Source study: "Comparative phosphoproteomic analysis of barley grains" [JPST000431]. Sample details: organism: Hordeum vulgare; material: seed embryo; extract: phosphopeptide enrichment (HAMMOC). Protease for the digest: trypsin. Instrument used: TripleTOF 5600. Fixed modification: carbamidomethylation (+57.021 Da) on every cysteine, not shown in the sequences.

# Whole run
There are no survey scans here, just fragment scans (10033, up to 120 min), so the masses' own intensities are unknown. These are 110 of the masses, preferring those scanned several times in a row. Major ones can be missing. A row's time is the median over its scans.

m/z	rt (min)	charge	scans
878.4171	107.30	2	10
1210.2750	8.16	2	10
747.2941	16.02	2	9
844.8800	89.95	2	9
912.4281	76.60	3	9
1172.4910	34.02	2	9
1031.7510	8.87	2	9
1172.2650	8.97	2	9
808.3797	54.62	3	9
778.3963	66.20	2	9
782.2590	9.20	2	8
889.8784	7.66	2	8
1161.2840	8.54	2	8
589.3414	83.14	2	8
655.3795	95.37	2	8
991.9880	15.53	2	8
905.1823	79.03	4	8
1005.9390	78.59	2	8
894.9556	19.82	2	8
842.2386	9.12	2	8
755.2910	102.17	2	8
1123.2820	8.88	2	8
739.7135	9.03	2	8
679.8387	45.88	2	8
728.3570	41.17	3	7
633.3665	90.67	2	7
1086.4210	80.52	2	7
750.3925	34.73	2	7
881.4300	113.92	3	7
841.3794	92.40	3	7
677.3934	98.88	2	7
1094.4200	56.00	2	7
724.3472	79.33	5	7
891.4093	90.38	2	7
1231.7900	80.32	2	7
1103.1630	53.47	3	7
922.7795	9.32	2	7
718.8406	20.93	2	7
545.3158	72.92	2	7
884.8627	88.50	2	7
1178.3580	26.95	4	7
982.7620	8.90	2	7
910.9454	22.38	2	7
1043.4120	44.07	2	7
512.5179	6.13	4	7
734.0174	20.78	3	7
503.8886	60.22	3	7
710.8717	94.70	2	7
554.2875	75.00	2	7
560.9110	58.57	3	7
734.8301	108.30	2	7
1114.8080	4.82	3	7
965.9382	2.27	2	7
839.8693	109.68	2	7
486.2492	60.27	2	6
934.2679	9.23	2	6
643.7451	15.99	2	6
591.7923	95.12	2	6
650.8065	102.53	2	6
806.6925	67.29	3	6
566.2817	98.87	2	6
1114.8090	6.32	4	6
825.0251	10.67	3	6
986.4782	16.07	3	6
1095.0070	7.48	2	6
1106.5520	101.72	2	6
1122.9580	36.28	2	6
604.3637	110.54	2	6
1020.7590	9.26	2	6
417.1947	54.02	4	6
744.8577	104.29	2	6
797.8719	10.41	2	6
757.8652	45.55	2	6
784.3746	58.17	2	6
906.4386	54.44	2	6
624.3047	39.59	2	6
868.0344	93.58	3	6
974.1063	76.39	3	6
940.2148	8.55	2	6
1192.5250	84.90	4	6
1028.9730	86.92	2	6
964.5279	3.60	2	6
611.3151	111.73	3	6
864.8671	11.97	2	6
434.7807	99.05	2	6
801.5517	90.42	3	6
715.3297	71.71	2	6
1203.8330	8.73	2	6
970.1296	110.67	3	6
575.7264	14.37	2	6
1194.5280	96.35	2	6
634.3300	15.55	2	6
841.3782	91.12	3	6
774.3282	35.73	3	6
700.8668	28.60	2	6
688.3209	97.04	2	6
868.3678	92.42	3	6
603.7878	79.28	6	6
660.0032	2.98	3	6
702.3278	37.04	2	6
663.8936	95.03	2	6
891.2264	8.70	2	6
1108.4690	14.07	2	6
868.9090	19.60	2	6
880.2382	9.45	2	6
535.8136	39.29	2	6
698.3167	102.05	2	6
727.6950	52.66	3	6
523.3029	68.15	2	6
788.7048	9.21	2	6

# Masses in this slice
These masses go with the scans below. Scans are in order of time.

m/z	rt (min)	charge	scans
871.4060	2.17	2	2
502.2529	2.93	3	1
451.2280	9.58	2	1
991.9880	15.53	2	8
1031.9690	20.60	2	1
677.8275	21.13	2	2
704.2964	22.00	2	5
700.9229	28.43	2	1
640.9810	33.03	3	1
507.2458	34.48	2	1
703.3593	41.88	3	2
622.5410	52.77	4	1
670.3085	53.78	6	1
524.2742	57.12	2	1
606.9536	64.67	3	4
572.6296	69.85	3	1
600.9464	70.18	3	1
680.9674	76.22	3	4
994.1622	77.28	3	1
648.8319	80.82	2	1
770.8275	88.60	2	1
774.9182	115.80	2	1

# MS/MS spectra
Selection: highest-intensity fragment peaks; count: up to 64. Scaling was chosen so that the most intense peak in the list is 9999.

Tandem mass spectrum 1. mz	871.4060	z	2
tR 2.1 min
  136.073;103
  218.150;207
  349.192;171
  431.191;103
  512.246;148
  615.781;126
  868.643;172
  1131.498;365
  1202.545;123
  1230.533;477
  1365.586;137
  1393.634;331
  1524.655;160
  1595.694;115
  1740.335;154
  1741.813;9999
Peak identities:
  218.15 y2
  349.19 y3
  512.25 y4
  1131.50 b10
  615.78 b11++
  1393.63 b12
  1524.66 b13
  1595.69 b14
  1741.81 precursor
  136.07 Y immonium
Candidate: (ac)-STAEATREENVYMAK
Posterior probability: 90%

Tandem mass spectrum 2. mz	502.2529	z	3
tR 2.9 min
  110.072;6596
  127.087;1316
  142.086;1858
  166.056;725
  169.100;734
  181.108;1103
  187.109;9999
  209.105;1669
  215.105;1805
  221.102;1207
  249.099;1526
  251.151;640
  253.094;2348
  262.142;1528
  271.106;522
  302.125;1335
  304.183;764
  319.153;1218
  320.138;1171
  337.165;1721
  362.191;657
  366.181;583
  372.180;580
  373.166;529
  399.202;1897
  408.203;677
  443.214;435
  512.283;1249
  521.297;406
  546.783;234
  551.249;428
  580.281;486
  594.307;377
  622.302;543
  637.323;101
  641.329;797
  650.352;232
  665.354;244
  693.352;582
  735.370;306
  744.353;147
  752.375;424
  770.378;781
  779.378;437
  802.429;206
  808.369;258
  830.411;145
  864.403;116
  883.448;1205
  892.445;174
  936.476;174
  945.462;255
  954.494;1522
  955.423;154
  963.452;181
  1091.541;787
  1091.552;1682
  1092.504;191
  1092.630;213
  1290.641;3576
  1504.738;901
Peak identities:
  262.14 y2
  399.20 y3
  512.28 y4
  641.33 y5
  770.38 y6
  883.45 y7
  954.49 y8
  1091.55 y9
  1290.64 y11
  215.11 b2
  551.25 b5
  622.30 b6
  735.37 b7
  936.48 y8-H2O
  637.32 y11-NH3++
  187.11 a2
  1504.74 precursor
  181.11 internal-HA-CO
  209.11 internal-HA
  251.15 internal-LH
  253.09 internal-HD
  337.17 internal-AQH
  366.18 internal-LHD
  372.18 internal-IEE
  408.20 internal-AQHA
  443.21 internal-AIEE
  110.07 H immonium
Candidate: DVAQHAIEELHDK
Posterior probability: 99%

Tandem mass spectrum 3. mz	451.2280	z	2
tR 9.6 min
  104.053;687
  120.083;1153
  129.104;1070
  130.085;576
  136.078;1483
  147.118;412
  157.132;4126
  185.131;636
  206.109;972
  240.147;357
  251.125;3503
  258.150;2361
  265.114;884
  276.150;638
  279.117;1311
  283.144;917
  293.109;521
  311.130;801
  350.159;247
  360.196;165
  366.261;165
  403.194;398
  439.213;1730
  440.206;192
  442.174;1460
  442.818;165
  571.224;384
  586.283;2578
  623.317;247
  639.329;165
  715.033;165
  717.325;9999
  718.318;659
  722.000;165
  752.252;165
Peak identities:
  276.15 y2
  439.21 y3
  586.28 y4
  717.33 y5
  185.13 b2
  130.09 y1-NH3
  258.15 y2-H2O
  350.16 y5-H2O++
  157.13 a2
  265.11 internal-YE-CO
  279.12 internal-MF
  293.11 internal-YE
  442.17 internal-MFY
  104.05 M immonium
  120.08 F immonium
  136.08 Y immonium
Candidate: AIMFYEK
Posterior probability: 98%

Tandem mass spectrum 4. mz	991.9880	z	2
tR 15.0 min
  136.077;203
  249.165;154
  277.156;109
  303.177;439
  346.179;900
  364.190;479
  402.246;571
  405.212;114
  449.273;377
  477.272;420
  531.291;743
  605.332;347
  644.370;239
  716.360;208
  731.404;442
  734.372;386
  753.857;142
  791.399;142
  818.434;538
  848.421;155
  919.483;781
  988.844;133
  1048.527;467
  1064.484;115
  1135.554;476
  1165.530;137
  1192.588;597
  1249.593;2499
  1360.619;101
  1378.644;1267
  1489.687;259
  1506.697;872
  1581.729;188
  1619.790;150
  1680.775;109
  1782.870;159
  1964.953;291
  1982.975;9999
Peak identities:
  303.18 y2
  402.25 y3
  531.29 y4
  644.37 y5
  731.40 y6
  818.43 y7
  919.48 y8
  1048.53 y9
  1135.55 y10
  1192.59 y11
  1249.59 y12
  1378.64 y13
  1506.70 y14
  753.86 y14++
  1619.79 y15
  1782.87 y16
  364.19 b3
  477.27 b4
  605.33 b5
  734.37 b6
  791.40 b7
  848.42 b8
  1064.48 b10
  1165.53 b11
  1581.73 b15
  1680.78 b16
  1360.62 y13-H2O
  1489.69 y14-NH3
  346.18 b3-H2O
  716.36 b6-H2O
  449.27 a4
  1982.98 precursor
  277.16 internal-YI
  405.21 internal-YIQ
  136.08 Y immonium
Candidate: VTYIQEGGSETSSLEVQR
Posterior probability: 99%

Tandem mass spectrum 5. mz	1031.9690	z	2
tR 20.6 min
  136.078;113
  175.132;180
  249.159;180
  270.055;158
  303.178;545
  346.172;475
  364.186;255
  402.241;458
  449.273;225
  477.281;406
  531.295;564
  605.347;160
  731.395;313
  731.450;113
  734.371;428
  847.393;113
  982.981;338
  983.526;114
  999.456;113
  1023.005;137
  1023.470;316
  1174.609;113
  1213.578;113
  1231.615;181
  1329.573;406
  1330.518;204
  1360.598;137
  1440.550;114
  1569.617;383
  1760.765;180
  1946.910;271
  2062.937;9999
Peak identities:
  303.18 y2
  402.24 y3
  531.30 y4
  731.40 y6
  999.46 y8
  1329.57 y12
  364.19 b3
  734.37 b6
  1760.77 b16
  1231.62 y12-H3PO4
  1569.62 y14-NH3
  346.17 b3-H2O
  982.98 precursor-H3PO4++
  1023.47 precursor-NH3++
  2062.94 precursor
  136.08 Y immonium
Candidate: VTYIQEGGSETS(ph)SLEVQR
Posterior probability: 45%
Lower-ranked matches: VTYIQEGGSET(ph)SSLEVQR - 30%; VTYIQEGGSETSS(ph)LEVQR - 10%; none of these - 15%

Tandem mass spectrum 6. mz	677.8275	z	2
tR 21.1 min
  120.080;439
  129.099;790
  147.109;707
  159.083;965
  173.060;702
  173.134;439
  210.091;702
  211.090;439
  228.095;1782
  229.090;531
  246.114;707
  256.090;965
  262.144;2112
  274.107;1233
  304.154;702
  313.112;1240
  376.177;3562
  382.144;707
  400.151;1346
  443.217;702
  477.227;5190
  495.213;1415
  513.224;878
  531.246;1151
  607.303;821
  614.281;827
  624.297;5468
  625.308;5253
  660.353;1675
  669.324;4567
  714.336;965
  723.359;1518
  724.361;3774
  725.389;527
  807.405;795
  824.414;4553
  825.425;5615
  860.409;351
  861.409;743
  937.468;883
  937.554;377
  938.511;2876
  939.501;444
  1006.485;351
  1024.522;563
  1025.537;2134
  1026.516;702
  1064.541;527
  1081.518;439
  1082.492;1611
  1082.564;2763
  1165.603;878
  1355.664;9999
Peak identities:
  262.14 y2
  376.18 y3
  477.23 y4
  624.30 y5
  723.36 y6
  824.41 y7
  1024.52 y9
  274.11 b3
  531.25 b6
  1064.54 y10-NH3
  256.09 b3-H2O
  313.11 b4-H2O
  400.15 b5-H2O
  513.22 b6-H2O
  614.28 b7-H2O
  860.41 b9-H2O
  669.32 precursor-NH3++
  120.08 F immonium
Candidate: DGTGSLTVFTNDK
Posterior probability: 99%

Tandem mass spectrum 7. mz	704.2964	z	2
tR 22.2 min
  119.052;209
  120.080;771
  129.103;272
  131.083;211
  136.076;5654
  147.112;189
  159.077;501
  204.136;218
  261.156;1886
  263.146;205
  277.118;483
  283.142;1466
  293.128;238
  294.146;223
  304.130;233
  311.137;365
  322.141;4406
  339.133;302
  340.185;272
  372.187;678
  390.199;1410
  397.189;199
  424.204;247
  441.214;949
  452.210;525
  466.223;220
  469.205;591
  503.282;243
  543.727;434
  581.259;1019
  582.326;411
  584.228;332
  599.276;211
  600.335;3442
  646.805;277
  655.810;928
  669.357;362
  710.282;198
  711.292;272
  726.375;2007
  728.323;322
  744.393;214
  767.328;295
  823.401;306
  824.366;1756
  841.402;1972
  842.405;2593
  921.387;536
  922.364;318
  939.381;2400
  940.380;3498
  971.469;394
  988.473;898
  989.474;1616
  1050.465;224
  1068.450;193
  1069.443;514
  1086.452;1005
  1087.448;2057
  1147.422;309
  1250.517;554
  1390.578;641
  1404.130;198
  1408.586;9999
Peak identities: none
Candidate: no peptide assigned

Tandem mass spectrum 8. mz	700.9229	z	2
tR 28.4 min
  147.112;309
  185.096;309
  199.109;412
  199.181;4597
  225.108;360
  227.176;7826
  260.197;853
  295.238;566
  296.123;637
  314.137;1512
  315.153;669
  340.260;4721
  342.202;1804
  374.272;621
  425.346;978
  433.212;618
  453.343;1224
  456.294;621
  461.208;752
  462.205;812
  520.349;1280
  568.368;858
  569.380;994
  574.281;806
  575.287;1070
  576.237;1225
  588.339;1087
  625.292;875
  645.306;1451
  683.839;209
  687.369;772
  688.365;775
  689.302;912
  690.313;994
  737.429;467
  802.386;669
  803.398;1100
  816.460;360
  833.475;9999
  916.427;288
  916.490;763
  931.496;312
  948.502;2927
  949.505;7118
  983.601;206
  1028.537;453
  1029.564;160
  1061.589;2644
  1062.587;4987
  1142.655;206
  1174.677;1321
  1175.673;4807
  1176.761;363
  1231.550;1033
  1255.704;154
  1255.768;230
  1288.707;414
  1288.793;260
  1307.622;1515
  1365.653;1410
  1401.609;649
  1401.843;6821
Peak identities:
  147.11 y1
  260.20 y2
  520.35 y4
  833.48 y7
  948.50 y8
  1061.59 y9
  1174.68 y10
  227.18 b2
  340.26 b3
  453.34 b4
  568.37 b5
  199.18 a2
  425.35 a4
  199.11 internal-PT
  296.12 internal-DPT-H2O
  314.14 internal-DPT
  342.20 internal-LLD
  687.37 internal-PTDFLI
Candidate: ILLLDPTDFLIK
Posterior probability: 75%
Lower-ranked matches: LLLLDPTDFLIK - 25%

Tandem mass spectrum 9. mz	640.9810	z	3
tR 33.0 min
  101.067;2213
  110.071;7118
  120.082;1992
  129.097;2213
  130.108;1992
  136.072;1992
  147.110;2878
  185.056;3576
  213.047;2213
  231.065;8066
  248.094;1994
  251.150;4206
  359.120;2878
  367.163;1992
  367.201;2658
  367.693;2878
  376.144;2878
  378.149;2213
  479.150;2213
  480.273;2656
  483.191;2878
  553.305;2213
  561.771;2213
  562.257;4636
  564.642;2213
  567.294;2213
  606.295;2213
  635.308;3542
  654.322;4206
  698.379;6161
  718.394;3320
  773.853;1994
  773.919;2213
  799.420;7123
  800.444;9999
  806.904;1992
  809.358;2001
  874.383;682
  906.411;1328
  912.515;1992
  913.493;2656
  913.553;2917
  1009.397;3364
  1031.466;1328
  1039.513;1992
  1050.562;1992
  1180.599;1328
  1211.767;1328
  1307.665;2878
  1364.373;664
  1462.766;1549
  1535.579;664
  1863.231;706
Peak identities:
  147.11 y1
  367.20 y3
  480.27 y4
  698.38 y6
  799.42 y7
  912.52 y8
  231.07 b2
  359.12 b3
  1009.40 b8
  213.05 b2-H2O
  635.31 precursor-NH3+++
  110.07 H immonium
  120.08 F immonium
  136.07 Y immonium
Candidate: DDQQKPCHLTAFLGYK
Posterior probability: 90%

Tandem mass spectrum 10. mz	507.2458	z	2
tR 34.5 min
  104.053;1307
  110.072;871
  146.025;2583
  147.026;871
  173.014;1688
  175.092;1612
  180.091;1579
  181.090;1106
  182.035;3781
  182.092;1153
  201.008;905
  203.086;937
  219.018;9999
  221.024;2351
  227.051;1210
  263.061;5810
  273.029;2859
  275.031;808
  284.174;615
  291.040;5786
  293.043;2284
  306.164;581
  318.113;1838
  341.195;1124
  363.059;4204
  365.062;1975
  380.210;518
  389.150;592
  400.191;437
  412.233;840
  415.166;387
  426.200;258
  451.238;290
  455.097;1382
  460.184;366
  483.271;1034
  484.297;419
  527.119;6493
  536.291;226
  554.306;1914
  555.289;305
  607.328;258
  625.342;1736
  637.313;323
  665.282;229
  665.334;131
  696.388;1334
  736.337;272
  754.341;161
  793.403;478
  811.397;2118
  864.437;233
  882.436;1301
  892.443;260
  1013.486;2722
Peak identities:
  284.17 y2
  341.20 y3
  412.23 y4
  483.27 y5
  554.31 y6
  625.34 y7
  696.39 y8
  811.40 y9
  882.44 y10
  203.09 b2
  318.11 b3
  389.15 b4
  460.18 b5
  793.40 y9-H2O
  864.44 y10-H2O
  175.09 a2
  1013.49 precursor
  104.05 M immonium
  110.07 H immonium
Candidate: MADAAAAAGHK
Posterior probability: 99%

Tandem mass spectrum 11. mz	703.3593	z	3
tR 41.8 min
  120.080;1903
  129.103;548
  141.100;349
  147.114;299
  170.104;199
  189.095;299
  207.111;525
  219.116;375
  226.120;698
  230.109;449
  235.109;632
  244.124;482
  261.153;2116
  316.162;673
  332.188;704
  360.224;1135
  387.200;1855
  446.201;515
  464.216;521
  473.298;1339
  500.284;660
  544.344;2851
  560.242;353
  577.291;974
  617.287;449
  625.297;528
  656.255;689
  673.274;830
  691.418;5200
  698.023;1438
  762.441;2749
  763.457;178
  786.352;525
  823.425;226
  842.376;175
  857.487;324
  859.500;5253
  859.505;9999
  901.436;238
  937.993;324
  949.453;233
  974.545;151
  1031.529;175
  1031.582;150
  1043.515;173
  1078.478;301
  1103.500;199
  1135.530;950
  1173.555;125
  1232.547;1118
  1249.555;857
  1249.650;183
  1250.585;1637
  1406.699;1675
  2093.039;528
Peak identities:
  147.11 y1
  261.15 y2
  360.22 y3
  544.34 y5
  691.42 y6
  762.44 y7
  859.51 y8
  235.11 b2
  464.22 b4
  577.29 b5
  949.45 b8
  1135.53 b10
  1249.56 b11
  625.30 b11++
  129.10 y1-H2O
  446.20 b4-H2O
  1232.55 b11-NH3
  207.11 a2
  387.20 internal-PAFA
  500.28 internal-PAFAI
  120.08 F immonium
Candidate: FSTQIKDEEGNPAFAIVNK
Posterior probability: 99%

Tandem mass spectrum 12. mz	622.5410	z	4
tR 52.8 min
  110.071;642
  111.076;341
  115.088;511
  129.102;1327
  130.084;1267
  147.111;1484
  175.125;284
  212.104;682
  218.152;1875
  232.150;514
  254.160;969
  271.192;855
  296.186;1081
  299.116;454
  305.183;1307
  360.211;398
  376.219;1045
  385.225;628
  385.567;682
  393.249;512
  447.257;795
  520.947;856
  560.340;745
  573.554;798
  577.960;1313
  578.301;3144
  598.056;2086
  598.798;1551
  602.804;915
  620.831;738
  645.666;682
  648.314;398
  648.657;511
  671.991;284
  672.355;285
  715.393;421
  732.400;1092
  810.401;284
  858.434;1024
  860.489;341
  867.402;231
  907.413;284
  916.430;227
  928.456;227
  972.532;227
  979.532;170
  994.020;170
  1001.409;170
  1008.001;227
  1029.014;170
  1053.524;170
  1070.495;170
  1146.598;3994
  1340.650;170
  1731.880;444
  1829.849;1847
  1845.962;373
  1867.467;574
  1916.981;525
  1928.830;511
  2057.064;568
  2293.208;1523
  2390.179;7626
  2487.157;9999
Peak identities:
  147.11 y1
  218.15 y2
  305.18 y3
  376.22 y4
  447.26 y5
  560.34 y6
  732.40 y8
  254.16 b4++
  860.49 b7
  385.23 b9+++
  129.10 y1-H2O
  130.08 y1-NH3
  858.43 y10-H3PO4
  296.19 b2-NH3
  715.39 b6-NH3
  979.53 b8-H2O
  1829.85 b17-H3PO4
  598.06 precursor-H3PO4++++
  2487.16 precursor
  110.07 H immonium
Candidate: RRPPPQQHRPS(ph)GGGS(ph)GDLAASAK
Posterior probability: 99%

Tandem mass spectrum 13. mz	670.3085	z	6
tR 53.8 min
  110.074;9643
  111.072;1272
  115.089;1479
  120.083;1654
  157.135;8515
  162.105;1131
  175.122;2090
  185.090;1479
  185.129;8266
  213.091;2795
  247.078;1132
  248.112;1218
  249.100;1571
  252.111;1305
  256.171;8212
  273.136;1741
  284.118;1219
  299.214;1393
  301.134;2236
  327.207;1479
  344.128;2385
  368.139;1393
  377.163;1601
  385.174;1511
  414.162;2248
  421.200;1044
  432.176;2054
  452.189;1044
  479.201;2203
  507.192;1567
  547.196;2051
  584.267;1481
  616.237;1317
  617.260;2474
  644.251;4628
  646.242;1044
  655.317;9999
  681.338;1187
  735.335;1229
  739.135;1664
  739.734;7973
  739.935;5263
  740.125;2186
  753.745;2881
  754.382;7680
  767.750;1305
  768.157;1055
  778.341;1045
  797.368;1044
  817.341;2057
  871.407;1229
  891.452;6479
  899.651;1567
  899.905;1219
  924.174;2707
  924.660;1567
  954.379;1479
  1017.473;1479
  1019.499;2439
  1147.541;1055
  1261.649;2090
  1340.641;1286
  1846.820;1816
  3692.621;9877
Peak identities:
  175.12 y1
  655.32 y5
  754.38 y6
  891.45 y7
  1019.50 y8
  185.13 b2
  327.21 b4
  157.14 a2
  344.13 internal-PDM
  385.17 internal-PEGT
  507.19 internal-PDMY
  547.20 internal-DMYH
  644.25 internal-PDMYH
  110.07 H immonium
  120.08 F immonium
Candidate: ALAAPDMYHPEGTTTDDHQHHNMSVLQQHVAFFDR
Posterior probability: 60%
Lower-ranked matches: none of these - 40%

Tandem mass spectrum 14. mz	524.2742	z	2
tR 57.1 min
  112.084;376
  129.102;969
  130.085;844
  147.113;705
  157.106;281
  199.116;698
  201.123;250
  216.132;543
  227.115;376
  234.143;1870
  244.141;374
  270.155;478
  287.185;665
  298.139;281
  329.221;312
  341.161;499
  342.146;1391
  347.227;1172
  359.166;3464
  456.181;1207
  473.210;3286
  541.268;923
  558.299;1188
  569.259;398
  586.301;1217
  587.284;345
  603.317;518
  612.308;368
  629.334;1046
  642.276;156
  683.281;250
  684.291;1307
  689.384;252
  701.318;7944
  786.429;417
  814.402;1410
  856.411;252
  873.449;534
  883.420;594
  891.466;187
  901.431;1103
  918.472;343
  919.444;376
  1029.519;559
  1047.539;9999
Peak identities:
  147.11 y1
  234.14 y2
  347.23 y3
  689.38 y6
  244.14 b2
  359.17 b3
  473.21 b4
  586.30 b5
  701.32 b6
  814.40 b7
  901.43 b8
  129.10 y1-H2O
  130.09 y1-NH3
  216.13 y2-H2O
  329.22 y3-H2O
  227.12 b2-NH3
  341.16 b3-H2O
  342.15 b3-NH3
  456.18 b4-NH3
  569.26 b5-NH3
  684.29 b6-NH3
  883.42 b8-H2O
  558.30 a5
  1047.54 precursor
  201.12 internal-LS
Candidate: RSDNIDLSK
Posterior probability: 99%

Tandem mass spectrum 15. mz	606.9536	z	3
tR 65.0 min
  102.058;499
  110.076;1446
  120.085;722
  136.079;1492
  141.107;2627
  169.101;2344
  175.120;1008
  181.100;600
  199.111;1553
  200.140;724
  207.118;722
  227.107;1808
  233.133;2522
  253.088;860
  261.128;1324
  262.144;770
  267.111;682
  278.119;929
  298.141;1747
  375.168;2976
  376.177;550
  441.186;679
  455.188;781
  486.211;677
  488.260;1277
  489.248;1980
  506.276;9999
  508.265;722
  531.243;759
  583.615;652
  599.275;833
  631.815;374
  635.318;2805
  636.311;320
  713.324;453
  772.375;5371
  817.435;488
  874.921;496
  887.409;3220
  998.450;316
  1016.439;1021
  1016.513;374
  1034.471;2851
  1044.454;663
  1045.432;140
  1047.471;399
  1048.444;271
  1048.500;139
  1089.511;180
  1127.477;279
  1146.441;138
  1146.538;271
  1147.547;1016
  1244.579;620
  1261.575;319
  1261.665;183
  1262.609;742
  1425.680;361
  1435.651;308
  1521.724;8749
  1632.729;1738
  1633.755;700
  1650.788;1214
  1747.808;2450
Peak identities:
  175.12 y1
  506.28 y4
  635.32 y5
  772.38 y6
  887.41 y7
  1034.47 y8
  1147.55 y9
  1521.72 y12
  1747.81 y14
  298.14 b3
  1047.47 b9
  488.26 y4-H2O
  489.25 y4-NH3
  1244.58 y10-NH3
  1632.73 y13-H2O
  1633.76 y13-NH3
  267.11 internal-HE
  375.17 internal-PYN
Candidate: APEPYNLFDHEPSFR
Posterior probability: 99%

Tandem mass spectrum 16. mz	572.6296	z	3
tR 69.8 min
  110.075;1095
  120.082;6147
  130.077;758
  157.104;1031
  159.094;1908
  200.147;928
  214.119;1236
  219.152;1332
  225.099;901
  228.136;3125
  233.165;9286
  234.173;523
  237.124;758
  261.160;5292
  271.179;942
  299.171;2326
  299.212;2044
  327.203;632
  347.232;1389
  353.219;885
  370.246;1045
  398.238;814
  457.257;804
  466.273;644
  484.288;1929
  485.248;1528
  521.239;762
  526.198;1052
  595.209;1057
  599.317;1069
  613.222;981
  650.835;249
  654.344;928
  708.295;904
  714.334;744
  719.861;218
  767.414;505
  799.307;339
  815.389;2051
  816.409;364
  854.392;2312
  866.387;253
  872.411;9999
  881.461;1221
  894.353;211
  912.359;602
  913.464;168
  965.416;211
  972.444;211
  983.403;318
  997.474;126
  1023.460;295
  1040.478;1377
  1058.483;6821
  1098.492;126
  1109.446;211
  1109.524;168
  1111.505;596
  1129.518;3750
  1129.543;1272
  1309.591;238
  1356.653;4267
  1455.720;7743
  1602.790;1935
Peak identities:
  347.23 y3
  484.29 y4
  599.32 y5
  714.33 y6
  815.39 y7
  872.41 y8
  1058.48 y9
  1129.52 y10
  1356.65 y13
  1455.72 y14
  1602.79 y15
  261.16 b2
  466.27 y4-H2O
  854.39 y8-H2O
  1040.48 y9-H2O
  521.24 y9-NH3++
  1111.51 y10-H2O
  719.86 y14-NH3++
  233.17 a2
  214.12 internal-VGG
  225.10 internal-HS
  228.14 internal-GGL
  299.17 internal-GGLA
  327.20 internal-VGGL
  120.08 F immonium
  159.09 W immonium
Candidate: LFVGGLAWGTDDHSLK
Posterior probability: 99%

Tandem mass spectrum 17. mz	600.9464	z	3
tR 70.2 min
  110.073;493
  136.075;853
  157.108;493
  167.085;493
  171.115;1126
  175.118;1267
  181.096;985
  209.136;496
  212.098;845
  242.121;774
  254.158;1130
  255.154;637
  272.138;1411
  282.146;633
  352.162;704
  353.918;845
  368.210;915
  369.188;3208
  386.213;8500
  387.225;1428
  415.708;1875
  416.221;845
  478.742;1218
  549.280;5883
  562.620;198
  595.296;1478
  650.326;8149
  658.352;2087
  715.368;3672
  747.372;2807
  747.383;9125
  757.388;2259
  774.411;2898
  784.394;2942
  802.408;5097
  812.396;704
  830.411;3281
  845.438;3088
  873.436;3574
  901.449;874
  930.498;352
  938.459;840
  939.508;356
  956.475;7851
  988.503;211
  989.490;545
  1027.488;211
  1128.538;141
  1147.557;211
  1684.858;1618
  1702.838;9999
Peak identities:
  175.12 y1
  386.21 y3
  549.28 y4
  650.33 y5
  747.38 y6
  254.16 b2
  658.35 b6
  715.37 b7
  802.41 b8
  873.44 b9
  157.11 y1-H2O
  272.14 y2-NH3
  369.19 y3-NH3
  830.41 y7-H3PO4
  415.71 y7-H3PO4++
  901.45 y8-H3PO4
  988.50 y9-H3PO4
  784.39 b8-H2O
  956.48 b10-H3PO4
  478.74 b10-H3PO4++
  774.41 a8
  136.08 Y immonium
Candidate: RPTTTTGSAT(ph)PTYPNR
Posterior probability: 99%

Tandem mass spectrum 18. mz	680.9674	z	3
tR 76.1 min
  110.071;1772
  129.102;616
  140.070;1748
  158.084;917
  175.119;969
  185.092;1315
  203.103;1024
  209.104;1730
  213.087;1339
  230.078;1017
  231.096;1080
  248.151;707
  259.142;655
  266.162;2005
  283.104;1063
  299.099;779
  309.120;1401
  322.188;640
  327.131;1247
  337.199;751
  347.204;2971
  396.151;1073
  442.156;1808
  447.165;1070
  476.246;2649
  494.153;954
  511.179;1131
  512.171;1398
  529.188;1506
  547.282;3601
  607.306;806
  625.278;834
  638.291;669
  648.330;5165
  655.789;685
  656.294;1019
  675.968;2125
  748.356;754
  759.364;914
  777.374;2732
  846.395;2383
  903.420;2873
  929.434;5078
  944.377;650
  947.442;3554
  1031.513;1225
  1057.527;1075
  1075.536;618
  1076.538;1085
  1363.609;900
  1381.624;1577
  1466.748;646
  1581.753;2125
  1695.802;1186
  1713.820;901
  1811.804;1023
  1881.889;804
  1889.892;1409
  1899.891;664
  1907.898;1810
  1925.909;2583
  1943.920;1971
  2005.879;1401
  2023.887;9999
Peak identities:
  175.12 y1
  347.20 y3
  476.25 y4
  547.28 y5
  648.33 y6
  777.37 y7
  944.38 y8
  655.79 y11++
  1381.62 y12
  231.10 b2
  259.14 y2-NH3
  759.36 y7-H2O
  846.40 y8-H3PO4
  947.44 y9-H3PO4
  1075.54 y10-H3PO4
  1363.61 y12-H2O
  213.09 b2-H2O
  327.13 b3-H2O
  442.16 b4-H2O
  529.19 b5-H2O
  203.10 a2
  209.10 internal-AH
  230.08 internal-ND
  266.16 internal-HK
  322.19 internal-LAH
  337.20 internal-AHK
  110.07 H immonium
  656.29 y11++ iso1
Candidate: ETNDSLAHKTS(ph)ETAEATR
Posterior probability: 98%

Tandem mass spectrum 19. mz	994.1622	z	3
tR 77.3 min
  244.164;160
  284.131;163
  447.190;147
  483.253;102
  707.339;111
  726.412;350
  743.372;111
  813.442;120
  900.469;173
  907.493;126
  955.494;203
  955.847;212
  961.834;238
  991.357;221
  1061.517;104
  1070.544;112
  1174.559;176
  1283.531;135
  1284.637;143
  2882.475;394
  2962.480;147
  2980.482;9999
Peak identities:
  244.16 y2
  726.41 y6
  813.44 y7
  900.47 y8
  1283.53 y11
  707.34 b6
  743.37 b13++
  1070.54 y10-H3PO4
  1284.64 y12-H3PO4
Candidate: LPADYFPDRVPITIVDTS(ph)SSPEQKPK
Posterior probability: 55%
Lower-ranked matches: LPADYFPDRVPITIVDT(ph)SSSPEQKPK - 30%; none of these - 15%

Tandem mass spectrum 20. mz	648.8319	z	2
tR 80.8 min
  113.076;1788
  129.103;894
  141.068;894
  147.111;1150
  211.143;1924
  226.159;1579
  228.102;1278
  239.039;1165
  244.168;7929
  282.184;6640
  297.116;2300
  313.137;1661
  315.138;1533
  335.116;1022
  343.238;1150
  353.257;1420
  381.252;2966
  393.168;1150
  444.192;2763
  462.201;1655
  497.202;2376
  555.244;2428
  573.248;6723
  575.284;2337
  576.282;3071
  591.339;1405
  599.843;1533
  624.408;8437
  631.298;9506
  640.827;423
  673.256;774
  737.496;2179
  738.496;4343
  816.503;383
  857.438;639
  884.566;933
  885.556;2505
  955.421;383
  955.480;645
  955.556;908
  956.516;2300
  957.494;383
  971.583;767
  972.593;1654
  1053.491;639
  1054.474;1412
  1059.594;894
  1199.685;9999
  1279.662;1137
Peak identities:
  147.11 y1
  244.17 y2
  343.24 y3
  624.41 y6
  737.50 y7
  884.57 y8
  971.58 y9
  239.04 b2
  673.26 b6
  1053.49 b10
  129.10 y1-H2O
  141.07 b2-H3PO4
  228.10 b3-H3PO4
  462.20 b5-H3PO4
  575.28 b6-H3PO4
  599.84 precursor-H3PO4++
Candidate: S(ph)ASSFIPLAVPK
Posterior probability: 95%

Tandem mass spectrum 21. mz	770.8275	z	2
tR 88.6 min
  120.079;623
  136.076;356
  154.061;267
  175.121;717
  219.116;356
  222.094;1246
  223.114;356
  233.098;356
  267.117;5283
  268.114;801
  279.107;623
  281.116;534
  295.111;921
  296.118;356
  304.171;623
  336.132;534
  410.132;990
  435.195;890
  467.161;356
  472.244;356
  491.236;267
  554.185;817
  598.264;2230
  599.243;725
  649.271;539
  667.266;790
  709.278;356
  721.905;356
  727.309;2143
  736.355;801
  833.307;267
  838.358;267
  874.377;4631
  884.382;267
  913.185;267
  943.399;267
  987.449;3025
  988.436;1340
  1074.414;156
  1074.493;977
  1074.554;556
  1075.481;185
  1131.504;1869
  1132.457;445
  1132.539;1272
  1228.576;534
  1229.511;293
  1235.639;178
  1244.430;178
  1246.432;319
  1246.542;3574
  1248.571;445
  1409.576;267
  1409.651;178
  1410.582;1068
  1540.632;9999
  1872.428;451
Peak identities:
  175.12 y1
  435.20 y3
  598.26 y4
  727.31 y5
  874.38 y6
  987.45 y7
  1074.49 y8
  1131.50 y9
  1246.54 y10
  1409.58 y11
  295.11 b2
  410.13 b3
  467.16 b4
  554.19 b5
  667.27 b6
  943.40 b8
  1229.51 y10-NH3
  649.27 b6-H2O
  267.12 a2
  120.08 F immonium
  136.08 Y immonium
Candidate: MYDGSLFEYMER
Posterior probability: 99%

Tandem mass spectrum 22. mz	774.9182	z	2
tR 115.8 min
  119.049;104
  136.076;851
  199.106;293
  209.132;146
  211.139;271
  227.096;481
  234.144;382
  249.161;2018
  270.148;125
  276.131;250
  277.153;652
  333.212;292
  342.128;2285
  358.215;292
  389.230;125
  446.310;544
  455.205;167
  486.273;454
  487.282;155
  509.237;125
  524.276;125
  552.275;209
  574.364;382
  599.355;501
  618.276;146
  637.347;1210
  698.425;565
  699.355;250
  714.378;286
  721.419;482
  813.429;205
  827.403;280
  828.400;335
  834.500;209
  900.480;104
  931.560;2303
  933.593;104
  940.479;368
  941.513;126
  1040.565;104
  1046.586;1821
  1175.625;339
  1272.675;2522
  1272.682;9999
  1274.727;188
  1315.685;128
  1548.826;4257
Peak identities:
  234.14 y2
  333.21 y3
  574.36 y5
  721.42 y6
  834.50 y7
  931.56 y8
  1046.59 y9
  1175.63 y10
  1272.68 y11
  277.15 b2
  618.28 b5
  828.40 b7
  1315.69 b11
  249.16 a2
  1548.83 precursor
  276.13 internal-FQ
  342.13 internal-PED
  486.27 internal-PLFQ
  599.36 internal-PLFQL
  698.43 internal-PLFQLV
  136.08 Y immonium
Candidate: YLPEDPLFQLVSK
Posterior probability: 99%

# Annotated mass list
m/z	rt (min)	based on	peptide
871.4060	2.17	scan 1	(ac)-STAEATREENVYMAK
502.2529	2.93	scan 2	DVAQHAIEELHDK
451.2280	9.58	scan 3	AIMFYEK
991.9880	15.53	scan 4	VTYIQEGGSETSSLEVQR
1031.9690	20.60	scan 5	VTYIQEGGSETS(ph)SLEVQR (site uncertain)
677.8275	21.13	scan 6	DGTGSLTVFTNDK
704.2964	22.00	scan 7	unknown
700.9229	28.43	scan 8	ILLLDPTDFLIK (I or L uncertain)
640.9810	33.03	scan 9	DDQQKPCHLTAFLGYK
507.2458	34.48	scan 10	MADAAAAAGHK
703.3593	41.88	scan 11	FSTQIKDEEGNPAFAIVNK
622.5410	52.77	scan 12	RRPPPQQHRPS(ph)GGGS(ph)GDLAASAK
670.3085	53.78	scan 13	ALAAPDMYHPEGTTTDDHQHHNMSVLQQHVAFFDR (uncertain)
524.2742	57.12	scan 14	RSDNIDLSK
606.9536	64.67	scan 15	APEPYNLFDHEPSFR
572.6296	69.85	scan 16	LFVGGLAWGTDDHSLK
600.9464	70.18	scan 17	RPTTTTGSAT(ph)PTYPNR
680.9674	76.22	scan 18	ETNDSLAHKTS(ph)ETAEATR
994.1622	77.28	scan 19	LPADYFPDRVPITIVDTS(ph)SSPEQKPK (site uncertain)
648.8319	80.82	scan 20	S(ph)ASSFIPLAVPK
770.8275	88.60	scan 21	MYDGSLFEYMER
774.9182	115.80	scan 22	YLPEDPLFQLVSK